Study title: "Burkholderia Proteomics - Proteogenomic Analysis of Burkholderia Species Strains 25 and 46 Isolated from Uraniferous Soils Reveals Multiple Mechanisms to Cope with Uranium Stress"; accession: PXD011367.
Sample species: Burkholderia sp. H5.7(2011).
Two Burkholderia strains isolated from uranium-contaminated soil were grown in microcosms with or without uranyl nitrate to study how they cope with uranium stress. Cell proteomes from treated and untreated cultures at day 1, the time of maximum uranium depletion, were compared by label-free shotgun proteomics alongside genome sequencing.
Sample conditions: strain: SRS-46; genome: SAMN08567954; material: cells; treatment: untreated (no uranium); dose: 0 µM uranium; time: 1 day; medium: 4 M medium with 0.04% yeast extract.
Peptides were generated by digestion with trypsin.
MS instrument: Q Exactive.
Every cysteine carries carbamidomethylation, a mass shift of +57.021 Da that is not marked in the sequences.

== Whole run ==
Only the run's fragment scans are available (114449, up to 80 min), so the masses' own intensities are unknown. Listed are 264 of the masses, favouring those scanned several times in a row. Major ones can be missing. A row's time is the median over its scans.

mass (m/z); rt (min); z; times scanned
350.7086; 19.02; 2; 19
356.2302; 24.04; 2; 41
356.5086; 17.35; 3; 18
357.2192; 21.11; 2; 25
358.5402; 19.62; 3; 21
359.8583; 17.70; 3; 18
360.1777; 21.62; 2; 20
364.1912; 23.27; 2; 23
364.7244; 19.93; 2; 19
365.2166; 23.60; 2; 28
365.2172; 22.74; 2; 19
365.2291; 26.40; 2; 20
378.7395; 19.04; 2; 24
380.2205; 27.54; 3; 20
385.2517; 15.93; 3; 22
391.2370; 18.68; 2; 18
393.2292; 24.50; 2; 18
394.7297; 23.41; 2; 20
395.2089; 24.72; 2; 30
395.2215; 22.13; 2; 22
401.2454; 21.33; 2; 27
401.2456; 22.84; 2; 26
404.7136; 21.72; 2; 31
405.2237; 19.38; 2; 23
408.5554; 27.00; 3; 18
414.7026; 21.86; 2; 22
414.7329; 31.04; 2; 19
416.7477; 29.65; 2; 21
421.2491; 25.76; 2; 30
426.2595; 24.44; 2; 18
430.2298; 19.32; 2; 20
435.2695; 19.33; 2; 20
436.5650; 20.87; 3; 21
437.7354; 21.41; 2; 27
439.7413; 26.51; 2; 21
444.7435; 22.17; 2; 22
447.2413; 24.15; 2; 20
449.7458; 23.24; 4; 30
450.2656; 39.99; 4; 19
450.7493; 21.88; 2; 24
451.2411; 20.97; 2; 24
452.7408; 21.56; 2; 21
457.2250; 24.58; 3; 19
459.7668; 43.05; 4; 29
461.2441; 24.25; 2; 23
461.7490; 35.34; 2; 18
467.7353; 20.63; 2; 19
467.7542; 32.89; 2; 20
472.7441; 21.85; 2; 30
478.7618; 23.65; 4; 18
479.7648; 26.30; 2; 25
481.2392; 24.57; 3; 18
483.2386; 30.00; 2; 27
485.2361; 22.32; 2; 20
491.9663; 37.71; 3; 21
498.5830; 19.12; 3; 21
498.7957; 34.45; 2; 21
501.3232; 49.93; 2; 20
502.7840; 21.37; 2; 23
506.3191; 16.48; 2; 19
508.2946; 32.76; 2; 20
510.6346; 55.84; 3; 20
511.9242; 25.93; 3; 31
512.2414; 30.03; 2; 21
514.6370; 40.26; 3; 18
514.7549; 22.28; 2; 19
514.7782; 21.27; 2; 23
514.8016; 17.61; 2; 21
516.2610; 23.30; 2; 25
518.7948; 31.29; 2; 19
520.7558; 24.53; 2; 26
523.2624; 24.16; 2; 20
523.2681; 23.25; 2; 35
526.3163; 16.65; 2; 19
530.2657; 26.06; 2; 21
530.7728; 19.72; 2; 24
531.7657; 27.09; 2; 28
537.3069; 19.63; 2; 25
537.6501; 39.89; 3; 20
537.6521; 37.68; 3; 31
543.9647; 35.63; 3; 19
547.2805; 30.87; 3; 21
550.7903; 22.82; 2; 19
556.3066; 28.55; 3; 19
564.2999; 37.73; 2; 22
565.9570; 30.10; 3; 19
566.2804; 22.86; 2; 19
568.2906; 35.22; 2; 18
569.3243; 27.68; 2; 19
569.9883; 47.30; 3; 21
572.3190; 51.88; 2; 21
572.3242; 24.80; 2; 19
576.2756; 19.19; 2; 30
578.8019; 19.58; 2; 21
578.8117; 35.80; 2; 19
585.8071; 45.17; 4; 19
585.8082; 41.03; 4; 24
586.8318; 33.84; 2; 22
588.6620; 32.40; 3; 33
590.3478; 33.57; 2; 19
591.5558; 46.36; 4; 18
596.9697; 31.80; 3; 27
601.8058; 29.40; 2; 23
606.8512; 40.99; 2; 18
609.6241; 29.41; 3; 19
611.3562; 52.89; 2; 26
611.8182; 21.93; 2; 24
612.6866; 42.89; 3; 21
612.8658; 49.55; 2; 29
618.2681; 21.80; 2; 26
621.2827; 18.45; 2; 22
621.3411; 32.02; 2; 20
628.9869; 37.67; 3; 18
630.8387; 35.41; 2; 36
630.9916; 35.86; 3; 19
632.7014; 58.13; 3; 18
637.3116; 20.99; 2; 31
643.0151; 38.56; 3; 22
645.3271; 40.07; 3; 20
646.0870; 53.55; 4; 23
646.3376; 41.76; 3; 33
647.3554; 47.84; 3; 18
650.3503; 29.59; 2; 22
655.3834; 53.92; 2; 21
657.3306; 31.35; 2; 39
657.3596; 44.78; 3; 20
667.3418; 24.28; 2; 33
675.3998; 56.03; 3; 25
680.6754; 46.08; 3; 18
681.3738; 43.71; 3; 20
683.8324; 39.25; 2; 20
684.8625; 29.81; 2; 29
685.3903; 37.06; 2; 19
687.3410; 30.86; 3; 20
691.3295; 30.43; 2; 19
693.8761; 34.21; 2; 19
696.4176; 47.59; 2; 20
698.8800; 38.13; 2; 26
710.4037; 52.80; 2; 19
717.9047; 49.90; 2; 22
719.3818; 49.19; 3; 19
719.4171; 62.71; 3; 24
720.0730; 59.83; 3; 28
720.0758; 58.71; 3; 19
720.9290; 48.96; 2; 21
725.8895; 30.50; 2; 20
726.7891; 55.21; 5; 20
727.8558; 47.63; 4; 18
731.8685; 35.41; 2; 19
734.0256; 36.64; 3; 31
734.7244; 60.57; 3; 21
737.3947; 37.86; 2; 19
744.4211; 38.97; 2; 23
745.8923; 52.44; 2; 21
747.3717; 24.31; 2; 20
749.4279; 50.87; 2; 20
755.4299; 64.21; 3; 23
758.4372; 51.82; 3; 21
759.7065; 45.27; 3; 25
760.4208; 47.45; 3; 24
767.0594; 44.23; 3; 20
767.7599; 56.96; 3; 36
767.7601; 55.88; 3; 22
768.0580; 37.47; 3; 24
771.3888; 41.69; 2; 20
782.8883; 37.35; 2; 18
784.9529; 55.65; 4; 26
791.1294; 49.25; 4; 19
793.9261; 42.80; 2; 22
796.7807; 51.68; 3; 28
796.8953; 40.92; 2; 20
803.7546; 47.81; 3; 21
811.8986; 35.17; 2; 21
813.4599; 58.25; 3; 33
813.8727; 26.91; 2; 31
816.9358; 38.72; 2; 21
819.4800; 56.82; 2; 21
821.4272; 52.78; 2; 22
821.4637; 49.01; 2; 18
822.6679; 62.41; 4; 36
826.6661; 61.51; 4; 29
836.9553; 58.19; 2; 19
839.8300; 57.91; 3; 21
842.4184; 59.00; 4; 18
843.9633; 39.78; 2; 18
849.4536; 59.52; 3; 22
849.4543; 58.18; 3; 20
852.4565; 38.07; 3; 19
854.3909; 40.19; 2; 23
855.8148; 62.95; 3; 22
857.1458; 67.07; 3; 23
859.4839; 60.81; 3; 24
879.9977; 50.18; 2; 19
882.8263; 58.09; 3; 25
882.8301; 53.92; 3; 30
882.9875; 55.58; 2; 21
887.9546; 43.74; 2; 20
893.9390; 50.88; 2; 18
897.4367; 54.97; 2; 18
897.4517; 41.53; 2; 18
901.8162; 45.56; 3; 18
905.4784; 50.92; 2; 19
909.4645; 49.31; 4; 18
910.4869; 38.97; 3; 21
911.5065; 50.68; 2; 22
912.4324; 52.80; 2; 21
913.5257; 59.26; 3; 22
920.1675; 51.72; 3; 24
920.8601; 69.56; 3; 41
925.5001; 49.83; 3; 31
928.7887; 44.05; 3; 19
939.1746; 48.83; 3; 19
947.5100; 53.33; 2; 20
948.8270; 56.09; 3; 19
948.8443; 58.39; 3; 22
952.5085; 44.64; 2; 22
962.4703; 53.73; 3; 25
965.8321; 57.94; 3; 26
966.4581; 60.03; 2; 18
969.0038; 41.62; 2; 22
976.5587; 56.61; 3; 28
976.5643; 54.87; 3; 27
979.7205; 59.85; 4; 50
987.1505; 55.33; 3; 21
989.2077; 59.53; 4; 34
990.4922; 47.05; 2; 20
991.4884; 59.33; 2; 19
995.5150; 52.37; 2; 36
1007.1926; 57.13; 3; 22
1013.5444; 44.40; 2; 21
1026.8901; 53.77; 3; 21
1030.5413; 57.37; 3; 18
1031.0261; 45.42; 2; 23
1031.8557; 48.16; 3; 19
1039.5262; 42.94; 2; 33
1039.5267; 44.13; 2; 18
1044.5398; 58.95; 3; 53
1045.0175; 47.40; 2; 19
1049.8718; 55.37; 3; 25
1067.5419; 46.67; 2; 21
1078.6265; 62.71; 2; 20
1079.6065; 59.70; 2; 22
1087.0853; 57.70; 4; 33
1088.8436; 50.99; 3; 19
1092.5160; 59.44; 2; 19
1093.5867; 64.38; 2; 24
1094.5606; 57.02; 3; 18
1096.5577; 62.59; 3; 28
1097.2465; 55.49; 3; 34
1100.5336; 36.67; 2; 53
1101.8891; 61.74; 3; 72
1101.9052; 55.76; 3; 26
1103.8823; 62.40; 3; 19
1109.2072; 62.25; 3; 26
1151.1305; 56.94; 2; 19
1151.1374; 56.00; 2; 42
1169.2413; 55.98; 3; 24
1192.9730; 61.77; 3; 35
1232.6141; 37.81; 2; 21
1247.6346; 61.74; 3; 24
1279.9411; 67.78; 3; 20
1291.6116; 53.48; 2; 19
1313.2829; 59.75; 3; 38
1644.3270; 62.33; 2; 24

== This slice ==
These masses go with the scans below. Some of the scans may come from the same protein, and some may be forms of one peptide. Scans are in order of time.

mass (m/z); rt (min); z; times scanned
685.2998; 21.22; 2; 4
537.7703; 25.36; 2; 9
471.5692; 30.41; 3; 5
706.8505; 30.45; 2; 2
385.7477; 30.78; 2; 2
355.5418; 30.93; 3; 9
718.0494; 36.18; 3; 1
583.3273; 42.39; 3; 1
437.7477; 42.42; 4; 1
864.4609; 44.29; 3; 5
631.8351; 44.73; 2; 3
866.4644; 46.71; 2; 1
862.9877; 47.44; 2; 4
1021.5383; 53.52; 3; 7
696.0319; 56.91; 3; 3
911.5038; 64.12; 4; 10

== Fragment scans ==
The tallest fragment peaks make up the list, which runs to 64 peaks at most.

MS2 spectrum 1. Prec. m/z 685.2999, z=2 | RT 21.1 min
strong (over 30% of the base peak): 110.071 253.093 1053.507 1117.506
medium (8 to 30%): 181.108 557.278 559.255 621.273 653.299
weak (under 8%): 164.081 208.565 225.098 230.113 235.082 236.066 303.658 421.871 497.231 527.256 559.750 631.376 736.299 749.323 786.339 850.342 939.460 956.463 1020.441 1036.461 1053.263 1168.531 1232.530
Sequences that fit:
1. HDGDGGDAGREAGR (0.60)
Protein: Efflux transporter periplasmic adaptor subunit (WK57_27600, A0AA40UV63, Burkholderia ubonensis), if the peptide is right
Labelled peaks: 1117.506 y12; 559.255 y12²⁺; 1232.530 y13; 253.093 b2; 235.082 b2-H2O; 225.098 a2; 110.071 Imm-H

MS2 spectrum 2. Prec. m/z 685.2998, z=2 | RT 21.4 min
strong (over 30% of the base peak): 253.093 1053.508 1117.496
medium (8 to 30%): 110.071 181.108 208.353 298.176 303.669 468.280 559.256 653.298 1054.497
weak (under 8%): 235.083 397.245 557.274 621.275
Sequences that fit:
1. HDGDGGDAGREAGR (0.60)
Protein: Efflux transporter periplasmic adaptor subunit (WK57_27600, A0AA40UV63, Burkholderia ubonensis), if the peptide is right
Labelled peaks: 1117.496 y12; 559.256 y12²⁺; 253.093 b2; 235.083 b2-H2O; 110.071 Imm-H

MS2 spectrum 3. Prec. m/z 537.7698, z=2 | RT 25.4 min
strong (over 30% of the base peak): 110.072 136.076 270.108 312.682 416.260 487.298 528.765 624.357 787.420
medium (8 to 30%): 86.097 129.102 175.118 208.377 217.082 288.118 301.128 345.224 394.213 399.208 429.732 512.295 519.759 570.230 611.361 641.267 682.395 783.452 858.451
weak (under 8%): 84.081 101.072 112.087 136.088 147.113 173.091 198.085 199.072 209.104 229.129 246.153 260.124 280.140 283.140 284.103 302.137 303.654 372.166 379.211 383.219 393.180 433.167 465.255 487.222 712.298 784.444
Sequences that fit: unknown

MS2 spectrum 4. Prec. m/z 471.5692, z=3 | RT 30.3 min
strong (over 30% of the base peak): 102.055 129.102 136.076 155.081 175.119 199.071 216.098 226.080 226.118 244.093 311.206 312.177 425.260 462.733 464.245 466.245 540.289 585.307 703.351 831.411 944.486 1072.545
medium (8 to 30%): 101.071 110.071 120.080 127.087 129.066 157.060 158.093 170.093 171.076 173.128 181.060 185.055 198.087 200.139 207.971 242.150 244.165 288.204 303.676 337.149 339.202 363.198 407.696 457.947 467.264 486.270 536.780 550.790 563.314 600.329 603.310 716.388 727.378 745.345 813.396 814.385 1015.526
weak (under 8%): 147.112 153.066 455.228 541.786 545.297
Sequences that fit:
1. NEPGALQYDLHR (0.99)
Protein: Antibiotic biosynthesis monooxygenase (DF015_11795, A0AB74DB13, Burkholderia ubonensis)
Labelled peaks: 175.119 y1; 312.177 y2; 425.260 y3; 540.289 y4; 703.351 y5; 831.411 y6; 944.486 y7; 1015.526 y8; 1072.545 y9; 536.780 y9²⁺; 585.307 y10²⁺; 244.093 b2; 158.093 y1-NH3; 813.396 y6-H2O; 814.385 y6-NH3; 407.696 y6-NH3²⁺; 226.080 b2-H2O; 216.098 a2; 127.087 internal-PG-CO; 129.066 internal-GA; 155.081 internal-PG; 226.118 internal-PGA; 242.150 internal-LQ; 339.202 internal-PGAL; 467.264 internal-PGALQ; 101.071 Imm-Q; 102.055 Imm-E; 110.071 Imm-H; 136.076 Imm-Y

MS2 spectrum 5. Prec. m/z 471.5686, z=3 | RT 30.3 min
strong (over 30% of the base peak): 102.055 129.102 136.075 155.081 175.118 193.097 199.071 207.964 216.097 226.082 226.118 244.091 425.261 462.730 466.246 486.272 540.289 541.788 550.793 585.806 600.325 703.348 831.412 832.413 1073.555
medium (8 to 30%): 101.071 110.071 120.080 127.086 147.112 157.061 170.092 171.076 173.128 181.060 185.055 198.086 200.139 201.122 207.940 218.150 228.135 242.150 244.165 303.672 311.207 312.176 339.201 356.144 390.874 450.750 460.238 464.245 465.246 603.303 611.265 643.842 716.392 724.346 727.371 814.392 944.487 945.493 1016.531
The same precursor as scan 4 and at about the same time. The peaks in common include scan 4's b2, y1, y2, y3, y4, y5, y6 and y7.
Sequences that fit:
1. NEPGALQYDLHR (0.99)
Protein: Antibiotic biosynthesis monooxygenase (DF015_11795, A0AB74DB13, Burkholderia ubonensis)
Labelled peaks: 175.118 y1; 312.176 y2; 425.261 y3; 540.289 y4; 703.348 y5; 831.412 y6; 944.487 y7; 244.091 b2; 814.392 y6-NH3; 226.082 b2-H2O; 216.097 a2; 226.118 internal-PGA; 242.150 internal-GAL; 339.201 internal-PGAL; 101.071 Imm-Q; 102.055 Imm-E; 110.071 Imm-H; 136.075 Imm-Y

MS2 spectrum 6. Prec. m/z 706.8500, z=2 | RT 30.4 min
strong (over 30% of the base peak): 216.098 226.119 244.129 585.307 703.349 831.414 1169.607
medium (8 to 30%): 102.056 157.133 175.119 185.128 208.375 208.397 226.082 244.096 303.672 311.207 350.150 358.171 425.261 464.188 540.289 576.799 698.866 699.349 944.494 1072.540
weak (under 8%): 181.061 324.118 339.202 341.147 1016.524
The same neutral mass as scan 4, in a different charge state and at about the same time. Recurring here: scan 4's y1, y3, y4, y5, y6, y7, y9 and y10²⁺.
Sequences that fit:
1. NEPGALQYDLHR (0.99)
Protein: Antibiotic biosynthesis monooxygenase (DF015_11795, A0AB74DB13, Burkholderia ubonensis)
Labelled peaks: 175.119 y1; 425.261 y3; 540.289 y4; 703.349 y5; 831.414 y6; 944.494 y7; 1072.540 y9; 1169.607 y10; 585.307 y10²⁺; 244.096 b2; 341.147 b3; 576.799 y10-NH3²⁺; 226.082 b2-H2O; 324.118 b3-NH3; 216.098 a2; 157.133 internal-AL-CO; 185.128 internal-AL; 226.119 internal-PGA; 339.202 internal-PGAL; 102.056 Imm-E

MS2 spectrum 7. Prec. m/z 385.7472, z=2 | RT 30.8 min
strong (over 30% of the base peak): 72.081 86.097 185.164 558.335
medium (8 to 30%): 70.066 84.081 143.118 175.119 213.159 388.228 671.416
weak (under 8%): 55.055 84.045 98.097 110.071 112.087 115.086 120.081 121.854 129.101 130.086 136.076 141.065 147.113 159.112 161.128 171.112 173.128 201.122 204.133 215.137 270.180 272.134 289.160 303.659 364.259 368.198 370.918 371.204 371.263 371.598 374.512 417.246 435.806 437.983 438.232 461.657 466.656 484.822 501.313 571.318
Sequences that fit:
1. VLGIAAAR (0.80)
Protein: Hydrolase (WJ35_18850, A0A1B4LIN9, Burkholderia ubonensis), if the peptide is right
Labelled peaks: 175.119 y1; 388.228 y4; 501.313 y5; 558.335 y6; 671.416 y7; 213.159 b2; 270.180 b3; 371.204 y4-NH3; 185.164 a2; 143.118 internal-LG-CO; 171.112 internal-LG; 72.081 Imm-V; 86.097 Imm-L/I; 112.087 Imm-R-NH3

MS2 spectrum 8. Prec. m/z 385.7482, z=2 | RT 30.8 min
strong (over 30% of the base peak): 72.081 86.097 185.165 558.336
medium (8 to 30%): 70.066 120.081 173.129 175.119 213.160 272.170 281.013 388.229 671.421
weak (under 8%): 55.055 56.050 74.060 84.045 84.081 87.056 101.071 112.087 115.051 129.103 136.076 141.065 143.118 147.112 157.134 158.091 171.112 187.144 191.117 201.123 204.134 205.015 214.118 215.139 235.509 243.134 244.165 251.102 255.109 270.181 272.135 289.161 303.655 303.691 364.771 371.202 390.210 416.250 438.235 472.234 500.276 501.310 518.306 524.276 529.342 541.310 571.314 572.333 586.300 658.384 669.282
Sequences that fit:
1. VLGIAAAR (0.80)
Protein: Hydrolase (WJ35_18850, A0A1B4LIN9, Burkholderia ubonensis), if the peptide is right
Labelled peaks: 175.119 y1; 388.229 y4; 501.310 y5; 558.336 y6; 671.421 y7; 213.160 b2; 270.181 b3; 158.091 y1-NH3; 371.202 y4-NH3; 541.310 y6-NH3; 185.165 a2; 143.118 internal-LG-CO; 171.112 internal-LG; 214.118 internal-AAA; 72.081 Imm-V; 86.097 Imm-L/I; 112.087 Imm-R-NH3

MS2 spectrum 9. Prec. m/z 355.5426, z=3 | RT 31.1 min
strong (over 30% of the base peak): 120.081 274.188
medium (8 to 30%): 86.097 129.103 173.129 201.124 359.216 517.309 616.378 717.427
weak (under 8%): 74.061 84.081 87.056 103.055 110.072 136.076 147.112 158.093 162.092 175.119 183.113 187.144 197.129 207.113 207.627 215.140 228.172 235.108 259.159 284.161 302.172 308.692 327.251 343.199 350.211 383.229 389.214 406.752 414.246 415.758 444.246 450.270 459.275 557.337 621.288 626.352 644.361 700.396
Sequences that fit:
1. FSLTVKDVR (0.99)
Protein: peptidylprolyl isomerase (BGV66_21890, A0A125G2Z7, Burkholderia ubonensis)
Labelled peaks: 175.119 y1; 274.188 y2; 389.214 y3; 517.309 y4; 259.159 y4²⁺; 616.378 y5; 308.692 y5²⁺; 717.427 y6; 359.216 y6²⁺; 415.758 y7²⁺; 459.275 y8²⁺; 235.108 b2; 158.093 y1-NH3; 700.396 y6-NH3; 350.211 y6-H2O²⁺; 406.752 y7-H2O²⁺; 450.270 y8-H2O²⁺; 207.113 a2; 173.129 internal-SL-CO; 183.113 internal-SL-H2O; 187.144 internal-LT-CO; 197.129 internal-LT-H2O; 201.124 internal-SL; 215.140 internal-LT; 228.172 internal-VK; 284.161 internal-SLT-H2O; 302.172 internal-SLT; 343.199 internal-VKD; 444.246 internal-TVKD; 74.061 Imm-T; 84.081 Imm-K-NH3; 86.097 Imm-L/I; 120.081 Imm-F

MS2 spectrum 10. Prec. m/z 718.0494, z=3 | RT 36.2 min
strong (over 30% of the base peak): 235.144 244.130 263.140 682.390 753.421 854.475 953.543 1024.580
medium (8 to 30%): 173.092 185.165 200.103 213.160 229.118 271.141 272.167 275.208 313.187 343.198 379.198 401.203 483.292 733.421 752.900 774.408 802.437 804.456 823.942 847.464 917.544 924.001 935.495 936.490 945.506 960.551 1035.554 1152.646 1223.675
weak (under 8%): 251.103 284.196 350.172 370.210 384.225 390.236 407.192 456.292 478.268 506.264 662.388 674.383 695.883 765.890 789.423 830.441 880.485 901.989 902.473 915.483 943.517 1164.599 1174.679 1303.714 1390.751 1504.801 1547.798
Sequences that fit:
1. VYSGVVESGDTVLNP(ox)TKDKK (0.30)
Protein: Elongation factor G (fusA, A0AAW3N1Z5, Burkholderia ubonensis), if the peptide is right
Labelled peaks: 275.208 y2; 390.236 y3; 1547.798 y14; 774.408 y14²⁺; 823.942 y15²⁺; 901.989 y17²⁺; 945.506 y18²⁺; 263.140 b2; 350.172 b3; 407.192 b4; 506.264 b5; 765.890 y14-NH3²⁺; 936.490 y18-H2O²⁺; 235.144 a2; 379.198 a4; 478.268 a5; 244.130 internal-SGV; 343.198 internal-P(ox)TK

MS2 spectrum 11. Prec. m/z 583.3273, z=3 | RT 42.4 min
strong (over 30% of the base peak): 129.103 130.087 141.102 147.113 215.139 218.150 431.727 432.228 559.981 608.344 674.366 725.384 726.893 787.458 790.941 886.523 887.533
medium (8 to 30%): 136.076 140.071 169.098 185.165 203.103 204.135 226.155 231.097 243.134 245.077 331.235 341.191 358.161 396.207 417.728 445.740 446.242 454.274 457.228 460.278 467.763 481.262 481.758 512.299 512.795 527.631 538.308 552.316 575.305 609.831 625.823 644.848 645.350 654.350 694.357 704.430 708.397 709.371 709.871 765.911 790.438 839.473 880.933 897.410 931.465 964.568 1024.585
Sequences that fit:
1. APKDELAHVLVDEIAK (0.99)
Protein: Coenzyme A biosynthesis bifunctional protein CoaBC (coaBC, A0ABD6Q6F1, Burkholderia ubonensis)
Labelled peaks: 147.113 y1; 218.150 y2; 331.235 y3; 460.278 y4; 575.305 y5; 674.366 y6; 787.458 y7; 886.523 y8; 512.299 y9²⁺; 790.438 y14²⁺; 169.098 b2; 654.350 b6; 725.384 b7; 431.727 b8²⁺; 481.262 b9²⁺; 644.848 b12²⁺; 709.371 b13²⁺; 765.911 b14²⁺; 129.103 y1-H2O; 130.087 y1-NH3; 141.102 a2; 358.161 internal-DEL; 457.228 internal-LVDE; 709.871 b13²⁺ 13C; 887.533 y8 13C

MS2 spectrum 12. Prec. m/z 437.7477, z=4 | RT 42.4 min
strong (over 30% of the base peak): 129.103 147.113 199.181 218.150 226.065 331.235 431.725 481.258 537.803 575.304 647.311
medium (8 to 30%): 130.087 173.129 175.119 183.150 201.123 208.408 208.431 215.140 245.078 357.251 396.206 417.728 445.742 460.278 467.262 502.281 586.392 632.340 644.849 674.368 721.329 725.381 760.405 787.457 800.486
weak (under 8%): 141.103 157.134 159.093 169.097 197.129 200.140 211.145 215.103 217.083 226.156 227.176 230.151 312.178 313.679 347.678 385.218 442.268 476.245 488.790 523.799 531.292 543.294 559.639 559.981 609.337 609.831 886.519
Same neutral mass as scan 11, at another charge and at about the same time. Shared peaks include scan 11's y1, y2, y3, y4, y5, y6, y7 and y8.
Sequences that fit:
1. APKDELAHVLVDEIAK (0.99)
Protein: Coenzyme A biosynthesis bifunctional protein CoaBC (coaBC, A0ABD6Q6F1, Burkholderia ubonensis)
Labelled peaks: 147.113 y1; 218.150 y2; 331.235 y3; 460.278 y4; 575.304 y5; 674.368 y6; 787.457 y7; 886.519 y8; 169.097 b2; 725.381 b7; 431.725 b8²⁺; 481.258 b9²⁺; 537.803 b10²⁺; 644.849 b12²⁺; 129.103 y1-H2O; 130.087 y1-NH3; 200.140 y2-H2O; 201.123 y2-NH3; 442.268 y4-H2O; 141.103 a2; 215.103 internal-VD; 217.083 internal-DE-CO; 226.156 internal-PK; 245.078 internal-DE

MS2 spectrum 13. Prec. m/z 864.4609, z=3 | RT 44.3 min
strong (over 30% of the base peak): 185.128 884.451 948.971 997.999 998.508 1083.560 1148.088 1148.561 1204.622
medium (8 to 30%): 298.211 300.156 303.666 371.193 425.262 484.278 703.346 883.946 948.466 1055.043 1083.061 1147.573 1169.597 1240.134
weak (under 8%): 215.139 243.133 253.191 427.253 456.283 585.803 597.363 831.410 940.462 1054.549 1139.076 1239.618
Sequences that fit: none found

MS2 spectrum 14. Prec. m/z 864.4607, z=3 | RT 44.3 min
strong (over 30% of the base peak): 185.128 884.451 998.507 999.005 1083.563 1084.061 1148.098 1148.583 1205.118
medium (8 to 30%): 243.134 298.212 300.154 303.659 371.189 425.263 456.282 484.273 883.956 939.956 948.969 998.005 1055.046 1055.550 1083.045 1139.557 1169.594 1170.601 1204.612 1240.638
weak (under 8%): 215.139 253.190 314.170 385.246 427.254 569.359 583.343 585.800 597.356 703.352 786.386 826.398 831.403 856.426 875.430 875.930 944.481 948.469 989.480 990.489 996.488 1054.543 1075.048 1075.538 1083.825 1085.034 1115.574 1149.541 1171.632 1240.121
Sequences that fit: no peptide assigned

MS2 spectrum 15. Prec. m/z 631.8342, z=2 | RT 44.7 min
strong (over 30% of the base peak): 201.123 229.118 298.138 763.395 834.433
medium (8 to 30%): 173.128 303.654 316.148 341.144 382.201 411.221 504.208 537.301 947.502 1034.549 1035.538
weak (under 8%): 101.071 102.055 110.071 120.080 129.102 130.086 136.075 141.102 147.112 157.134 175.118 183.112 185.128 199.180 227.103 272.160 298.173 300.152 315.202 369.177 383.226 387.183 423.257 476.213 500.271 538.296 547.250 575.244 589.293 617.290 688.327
Sequences that fit:
1. VESALTAMRER (0.40)
Protein: HTH cro/C1-type domain-containing protein (WJ68_16250, A0ABD4E0I6, Burkholderia ubonensis), if the peptide is right
Labelled peaks: 175.118 y1; 763.395 y6; 382.201 y6²⁺; 947.502 y8; 1034.549 y9; 229.118 b2; 316.148 b3; 387.183 b4; 500.271 b5; 298.138 b3-H2O; 369.177 b4-H2O; 201.123 a2; 157.134 internal-AL-CO; 185.128 internal-AL; 272.160 internal-SAL; 102.055 Imm-E

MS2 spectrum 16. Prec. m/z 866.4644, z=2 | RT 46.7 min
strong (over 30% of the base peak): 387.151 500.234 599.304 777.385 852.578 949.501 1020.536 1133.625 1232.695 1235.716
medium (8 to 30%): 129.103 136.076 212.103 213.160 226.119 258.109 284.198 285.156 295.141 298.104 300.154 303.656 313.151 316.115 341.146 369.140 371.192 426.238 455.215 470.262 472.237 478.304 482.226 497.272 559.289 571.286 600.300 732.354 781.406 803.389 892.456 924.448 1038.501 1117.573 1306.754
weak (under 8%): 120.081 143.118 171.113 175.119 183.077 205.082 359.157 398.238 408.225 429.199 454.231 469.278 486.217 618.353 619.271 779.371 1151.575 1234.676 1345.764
Sequences that fit:
1. EADAIVIAPASTDFLAK (0.99)
Protein: Coenzyme A biosynthesis bifunctional protein CoaBC (coaBC, A0ABD6Q6F1, Burkholderia ubonensis)
Labelled peaks: 478.304 y4; 781.406 y7; 949.501 y9; 1020.536 y10; 1133.625 y11; 1232.695 y12; 1345.764 y13; 316.115 b3; 387.151 b4; 500.234 b5; 599.304 b6; 129.103 y1-H2O; 183.077 b2-H2O; 298.104 b3-H2O; 369.140 b4-H2O; 482.226 b5-H2O; 359.157 a4; 472.237 a5; 213.160 internal-IV; 258.109 internal-ADA; 284.198 internal-AIV; 300.154 internal-DAI; 371.192 internal-ADAI; 619.271 internal-PASTDF; 120.081 Imm-F

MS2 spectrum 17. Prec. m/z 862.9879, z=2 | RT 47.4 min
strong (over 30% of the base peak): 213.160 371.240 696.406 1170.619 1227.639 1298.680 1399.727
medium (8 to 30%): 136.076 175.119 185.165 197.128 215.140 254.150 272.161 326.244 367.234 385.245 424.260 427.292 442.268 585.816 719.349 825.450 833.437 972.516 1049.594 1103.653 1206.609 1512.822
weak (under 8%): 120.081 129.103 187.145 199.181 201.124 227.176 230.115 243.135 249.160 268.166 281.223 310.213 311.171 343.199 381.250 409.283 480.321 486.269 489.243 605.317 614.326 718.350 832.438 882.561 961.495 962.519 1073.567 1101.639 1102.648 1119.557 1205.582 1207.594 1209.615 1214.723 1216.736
Sequences that fit:
1. VLITAGPTFEPLDPVR (0.99)
Protein: Coenzyme A biosynthesis bifunctional protein CoaBC (coaBC, A0ABD6Q6F1, Burkholderia ubonensis)
Labelled peaks: 175.119 y1; 371.240 y3; 486.269 y4; 696.406 y6; 825.450 y7; 972.516 y8; 1073.567 y9; 1170.619 y10; 585.816 y10²⁺; 1227.639 y11; 614.326 y11²⁺; 1298.680 y12; 1399.727 y13; 1512.822 y14; 213.160 b2; 326.244 b3; 427.292 b4; 605.317 y11-H2O²⁺; 409.283 b4-H2O; 480.321 b5-H2O; 185.165 a2; 187.145 internal-IT-CO; 197.128 internal-PV; 199.181 internal-LI-CO; 215.140 internal-IT; 227.176 internal-LI; 230.115 internal-TAG; 343.199 internal-ITAG; 120.081 Imm-F

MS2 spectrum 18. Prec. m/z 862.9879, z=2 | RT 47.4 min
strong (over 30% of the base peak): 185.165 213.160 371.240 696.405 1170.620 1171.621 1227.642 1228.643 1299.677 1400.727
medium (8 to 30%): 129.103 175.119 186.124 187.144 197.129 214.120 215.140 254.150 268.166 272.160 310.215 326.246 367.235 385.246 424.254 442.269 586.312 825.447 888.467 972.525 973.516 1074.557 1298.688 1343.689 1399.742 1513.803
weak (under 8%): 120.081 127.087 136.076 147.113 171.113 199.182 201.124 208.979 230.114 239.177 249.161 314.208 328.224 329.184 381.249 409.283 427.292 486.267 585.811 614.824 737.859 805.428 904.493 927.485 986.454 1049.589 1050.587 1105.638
Same precursor as scan 17 and at about the same time. Shared peaks include that scan's y6, y7, y8, y10, y10²⁺, y11, y12 and y13.
Sequences that fit:
1. VLITAGPTFEPLDPVR (0.99)
Protein: Coenzyme A biosynthesis bifunctional protein CoaBC (coaBC, A0ABD6Q6F1, Burkholderia ubonensis)
Labelled peaks: 175.119 y1; 371.240 y3; 486.267 y4; 696.405 y6; 825.447 y7; 972.525 y8; 1170.620 y10; 585.811 y10²⁺; 1227.642 y11; 1298.688 y12; 1399.742 y13; 213.160 b2; 326.246 b3; 427.292 b4; 409.283 b4-H2O; 185.165 a2; 187.144 internal-IT-CO; 197.129 internal-PV; 215.140 internal-IT; 230.114 internal-TAG; 310.215 internal-LIT-H2O; 328.224 internal-LIT; 120.081 Imm-F

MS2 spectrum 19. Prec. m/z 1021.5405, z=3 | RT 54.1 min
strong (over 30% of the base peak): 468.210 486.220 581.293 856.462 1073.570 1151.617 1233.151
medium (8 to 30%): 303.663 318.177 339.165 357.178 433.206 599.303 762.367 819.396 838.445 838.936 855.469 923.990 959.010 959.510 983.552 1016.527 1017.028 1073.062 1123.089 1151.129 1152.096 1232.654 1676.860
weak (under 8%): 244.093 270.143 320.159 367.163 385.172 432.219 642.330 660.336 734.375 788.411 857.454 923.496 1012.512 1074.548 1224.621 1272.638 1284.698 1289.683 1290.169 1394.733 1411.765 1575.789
Sequences that fit: unassigned

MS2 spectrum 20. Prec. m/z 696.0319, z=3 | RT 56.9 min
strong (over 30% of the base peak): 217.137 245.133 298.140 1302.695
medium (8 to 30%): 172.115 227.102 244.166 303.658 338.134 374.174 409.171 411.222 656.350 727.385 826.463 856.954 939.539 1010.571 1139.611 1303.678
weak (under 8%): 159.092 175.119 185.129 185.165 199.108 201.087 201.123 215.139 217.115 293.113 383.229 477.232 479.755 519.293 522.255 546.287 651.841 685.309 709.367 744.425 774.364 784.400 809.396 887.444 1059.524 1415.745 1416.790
Sequences that fit:
1. MLEPEAIYEAIVAHFQPK (0.99)
Protein: Coenzyme A biosynthesis bifunctional protein CoaBC (coaBC, A0ABD6Q6F1, Burkholderia ubonensis)
Labelled peaks: 244.166 y2; 519.293 y4; 656.350 y5; 727.385 y6; 826.463 y7; 939.539 y8; 1010.571 y9; 1139.611 y10; 1302.695 y11; 651.841 y11²⁺; 1415.745 y12; 856.954 y15²⁺; 245.133 b2; 374.174 b3; 784.400 b7; 217.137 a2; 185.129 internal-AI; 199.108 internal-EP-CO; 201.087 internal-EA; 227.102 internal-EP; 293.113 internal-YE; 298.140 internal-PEA; 411.222 internal-PEAI; 477.232 internal-EAIY

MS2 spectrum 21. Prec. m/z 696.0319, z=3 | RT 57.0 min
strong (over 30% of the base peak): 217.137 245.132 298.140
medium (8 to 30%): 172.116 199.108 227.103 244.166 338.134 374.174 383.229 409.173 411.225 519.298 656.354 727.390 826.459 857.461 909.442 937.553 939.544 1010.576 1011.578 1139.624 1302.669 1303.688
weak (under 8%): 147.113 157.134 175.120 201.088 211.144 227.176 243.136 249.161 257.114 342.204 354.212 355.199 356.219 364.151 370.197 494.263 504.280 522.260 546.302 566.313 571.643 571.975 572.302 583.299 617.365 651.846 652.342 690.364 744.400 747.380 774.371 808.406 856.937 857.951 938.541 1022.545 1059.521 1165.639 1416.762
The same precursor as scan 20 and at about the same time. The peaks in common include that scan's y4, y5, y6, y7, y8, y9, y10 and y11²⁺.
Sequences that fit:
1. MLEPEAIYEAIVAHFQPK (0.99)
Protein: Coenzyme A biosynthesis bifunctional protein CoaBC (coaBC, A0ABD6Q6F1, Burkholderia ubonensis)
Labelled peaks: 147.113 y1; 244.166 y2; 519.298 y4; 656.354 y5; 727.390 y6; 826.459 y7; 939.544 y8; 1010.576 y9; 1139.624 y10; 651.846 y11²⁺; 571.643 y15³⁺; 245.132 b2; 374.174 b3; 354.212 y3-H2O; 355.199 y3-NH3; 217.137 a2; 199.108 internal-EP-CO; 201.088 internal-EA; 227.103 internal-EP; 243.136 internal-LE; 298.140 internal-PEA; 364.151 internal-YEA; 411.225 internal-PEAI; 571.975 y15³⁺ 13C; 652.342 y11²⁺ 13C; 1011.578 y9 13C

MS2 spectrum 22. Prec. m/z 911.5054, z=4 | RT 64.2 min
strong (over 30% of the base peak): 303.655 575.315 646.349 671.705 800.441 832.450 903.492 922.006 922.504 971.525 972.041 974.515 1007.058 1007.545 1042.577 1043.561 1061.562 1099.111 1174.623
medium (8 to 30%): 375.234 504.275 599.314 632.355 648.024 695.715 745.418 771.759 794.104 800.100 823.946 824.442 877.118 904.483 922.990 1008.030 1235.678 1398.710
Sequences that fit: unknown

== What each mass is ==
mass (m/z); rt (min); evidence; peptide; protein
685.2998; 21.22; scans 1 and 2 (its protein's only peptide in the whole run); HDGDGGDAGREAGR (uncertain); Efflux transporter periplasmic adaptor subunit (A0AA40UV63), if the peptide is right (rests on one peptide)
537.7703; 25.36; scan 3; unknown; -
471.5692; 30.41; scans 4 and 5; NEPGALQYDLHR; Antibiotic biosynthesis monooxygenase (A0AB74DB13)
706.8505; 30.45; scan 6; NEPGALQYDLHR; Antibiotic biosynthesis monooxygenase (A0AB74DB13)
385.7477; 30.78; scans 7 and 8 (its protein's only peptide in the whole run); VLGIAAAR (uncertain); Hydrolase (A0A1B4LIN9), if the peptide is right (rests on one peptide)
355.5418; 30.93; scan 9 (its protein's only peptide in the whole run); FSLTVKDVR; peptidylprolyl isomerase (A0A125G2Z7) (rests on one peptide)
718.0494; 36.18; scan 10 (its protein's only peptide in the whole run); VYSGVVESGDTVLNP(ox)TKDKK (only a guess); fusA, if the peptide is right (rests on one peptide)
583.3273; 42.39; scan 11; APKDELAHVLVDEIAK; coaBC
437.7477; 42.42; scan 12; APKDELAHVLVDEIAK; coaBC
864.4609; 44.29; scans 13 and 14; unknown; -
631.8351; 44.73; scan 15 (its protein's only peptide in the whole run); VESALTAMRER (only a guess); HTH cro/C1-type domain-containing protein (A0ABD4E0I6), if the peptide is right (rests on one peptide)
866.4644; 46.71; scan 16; EADAIVIAPASTDFLAK; coaBC
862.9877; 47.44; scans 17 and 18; VLITAGPTFEPLDPVR; coaBC
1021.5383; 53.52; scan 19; unknown; -
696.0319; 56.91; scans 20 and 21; MLEPEAIYEAIVAHFQPK; coaBC
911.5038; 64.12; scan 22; unknown; -

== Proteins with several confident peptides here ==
- Scans 11, 12, 16, 17, 18, 20 and 21: 4 peptides of Coenzyme A biosynthesis bifunctional protein CoaBC (coaBC, A0ABD6Q6F1, Burkholderia ubonensis). These scans cover residues 84-100, 169-186, 193-208 and 380-395 of its 403 residues.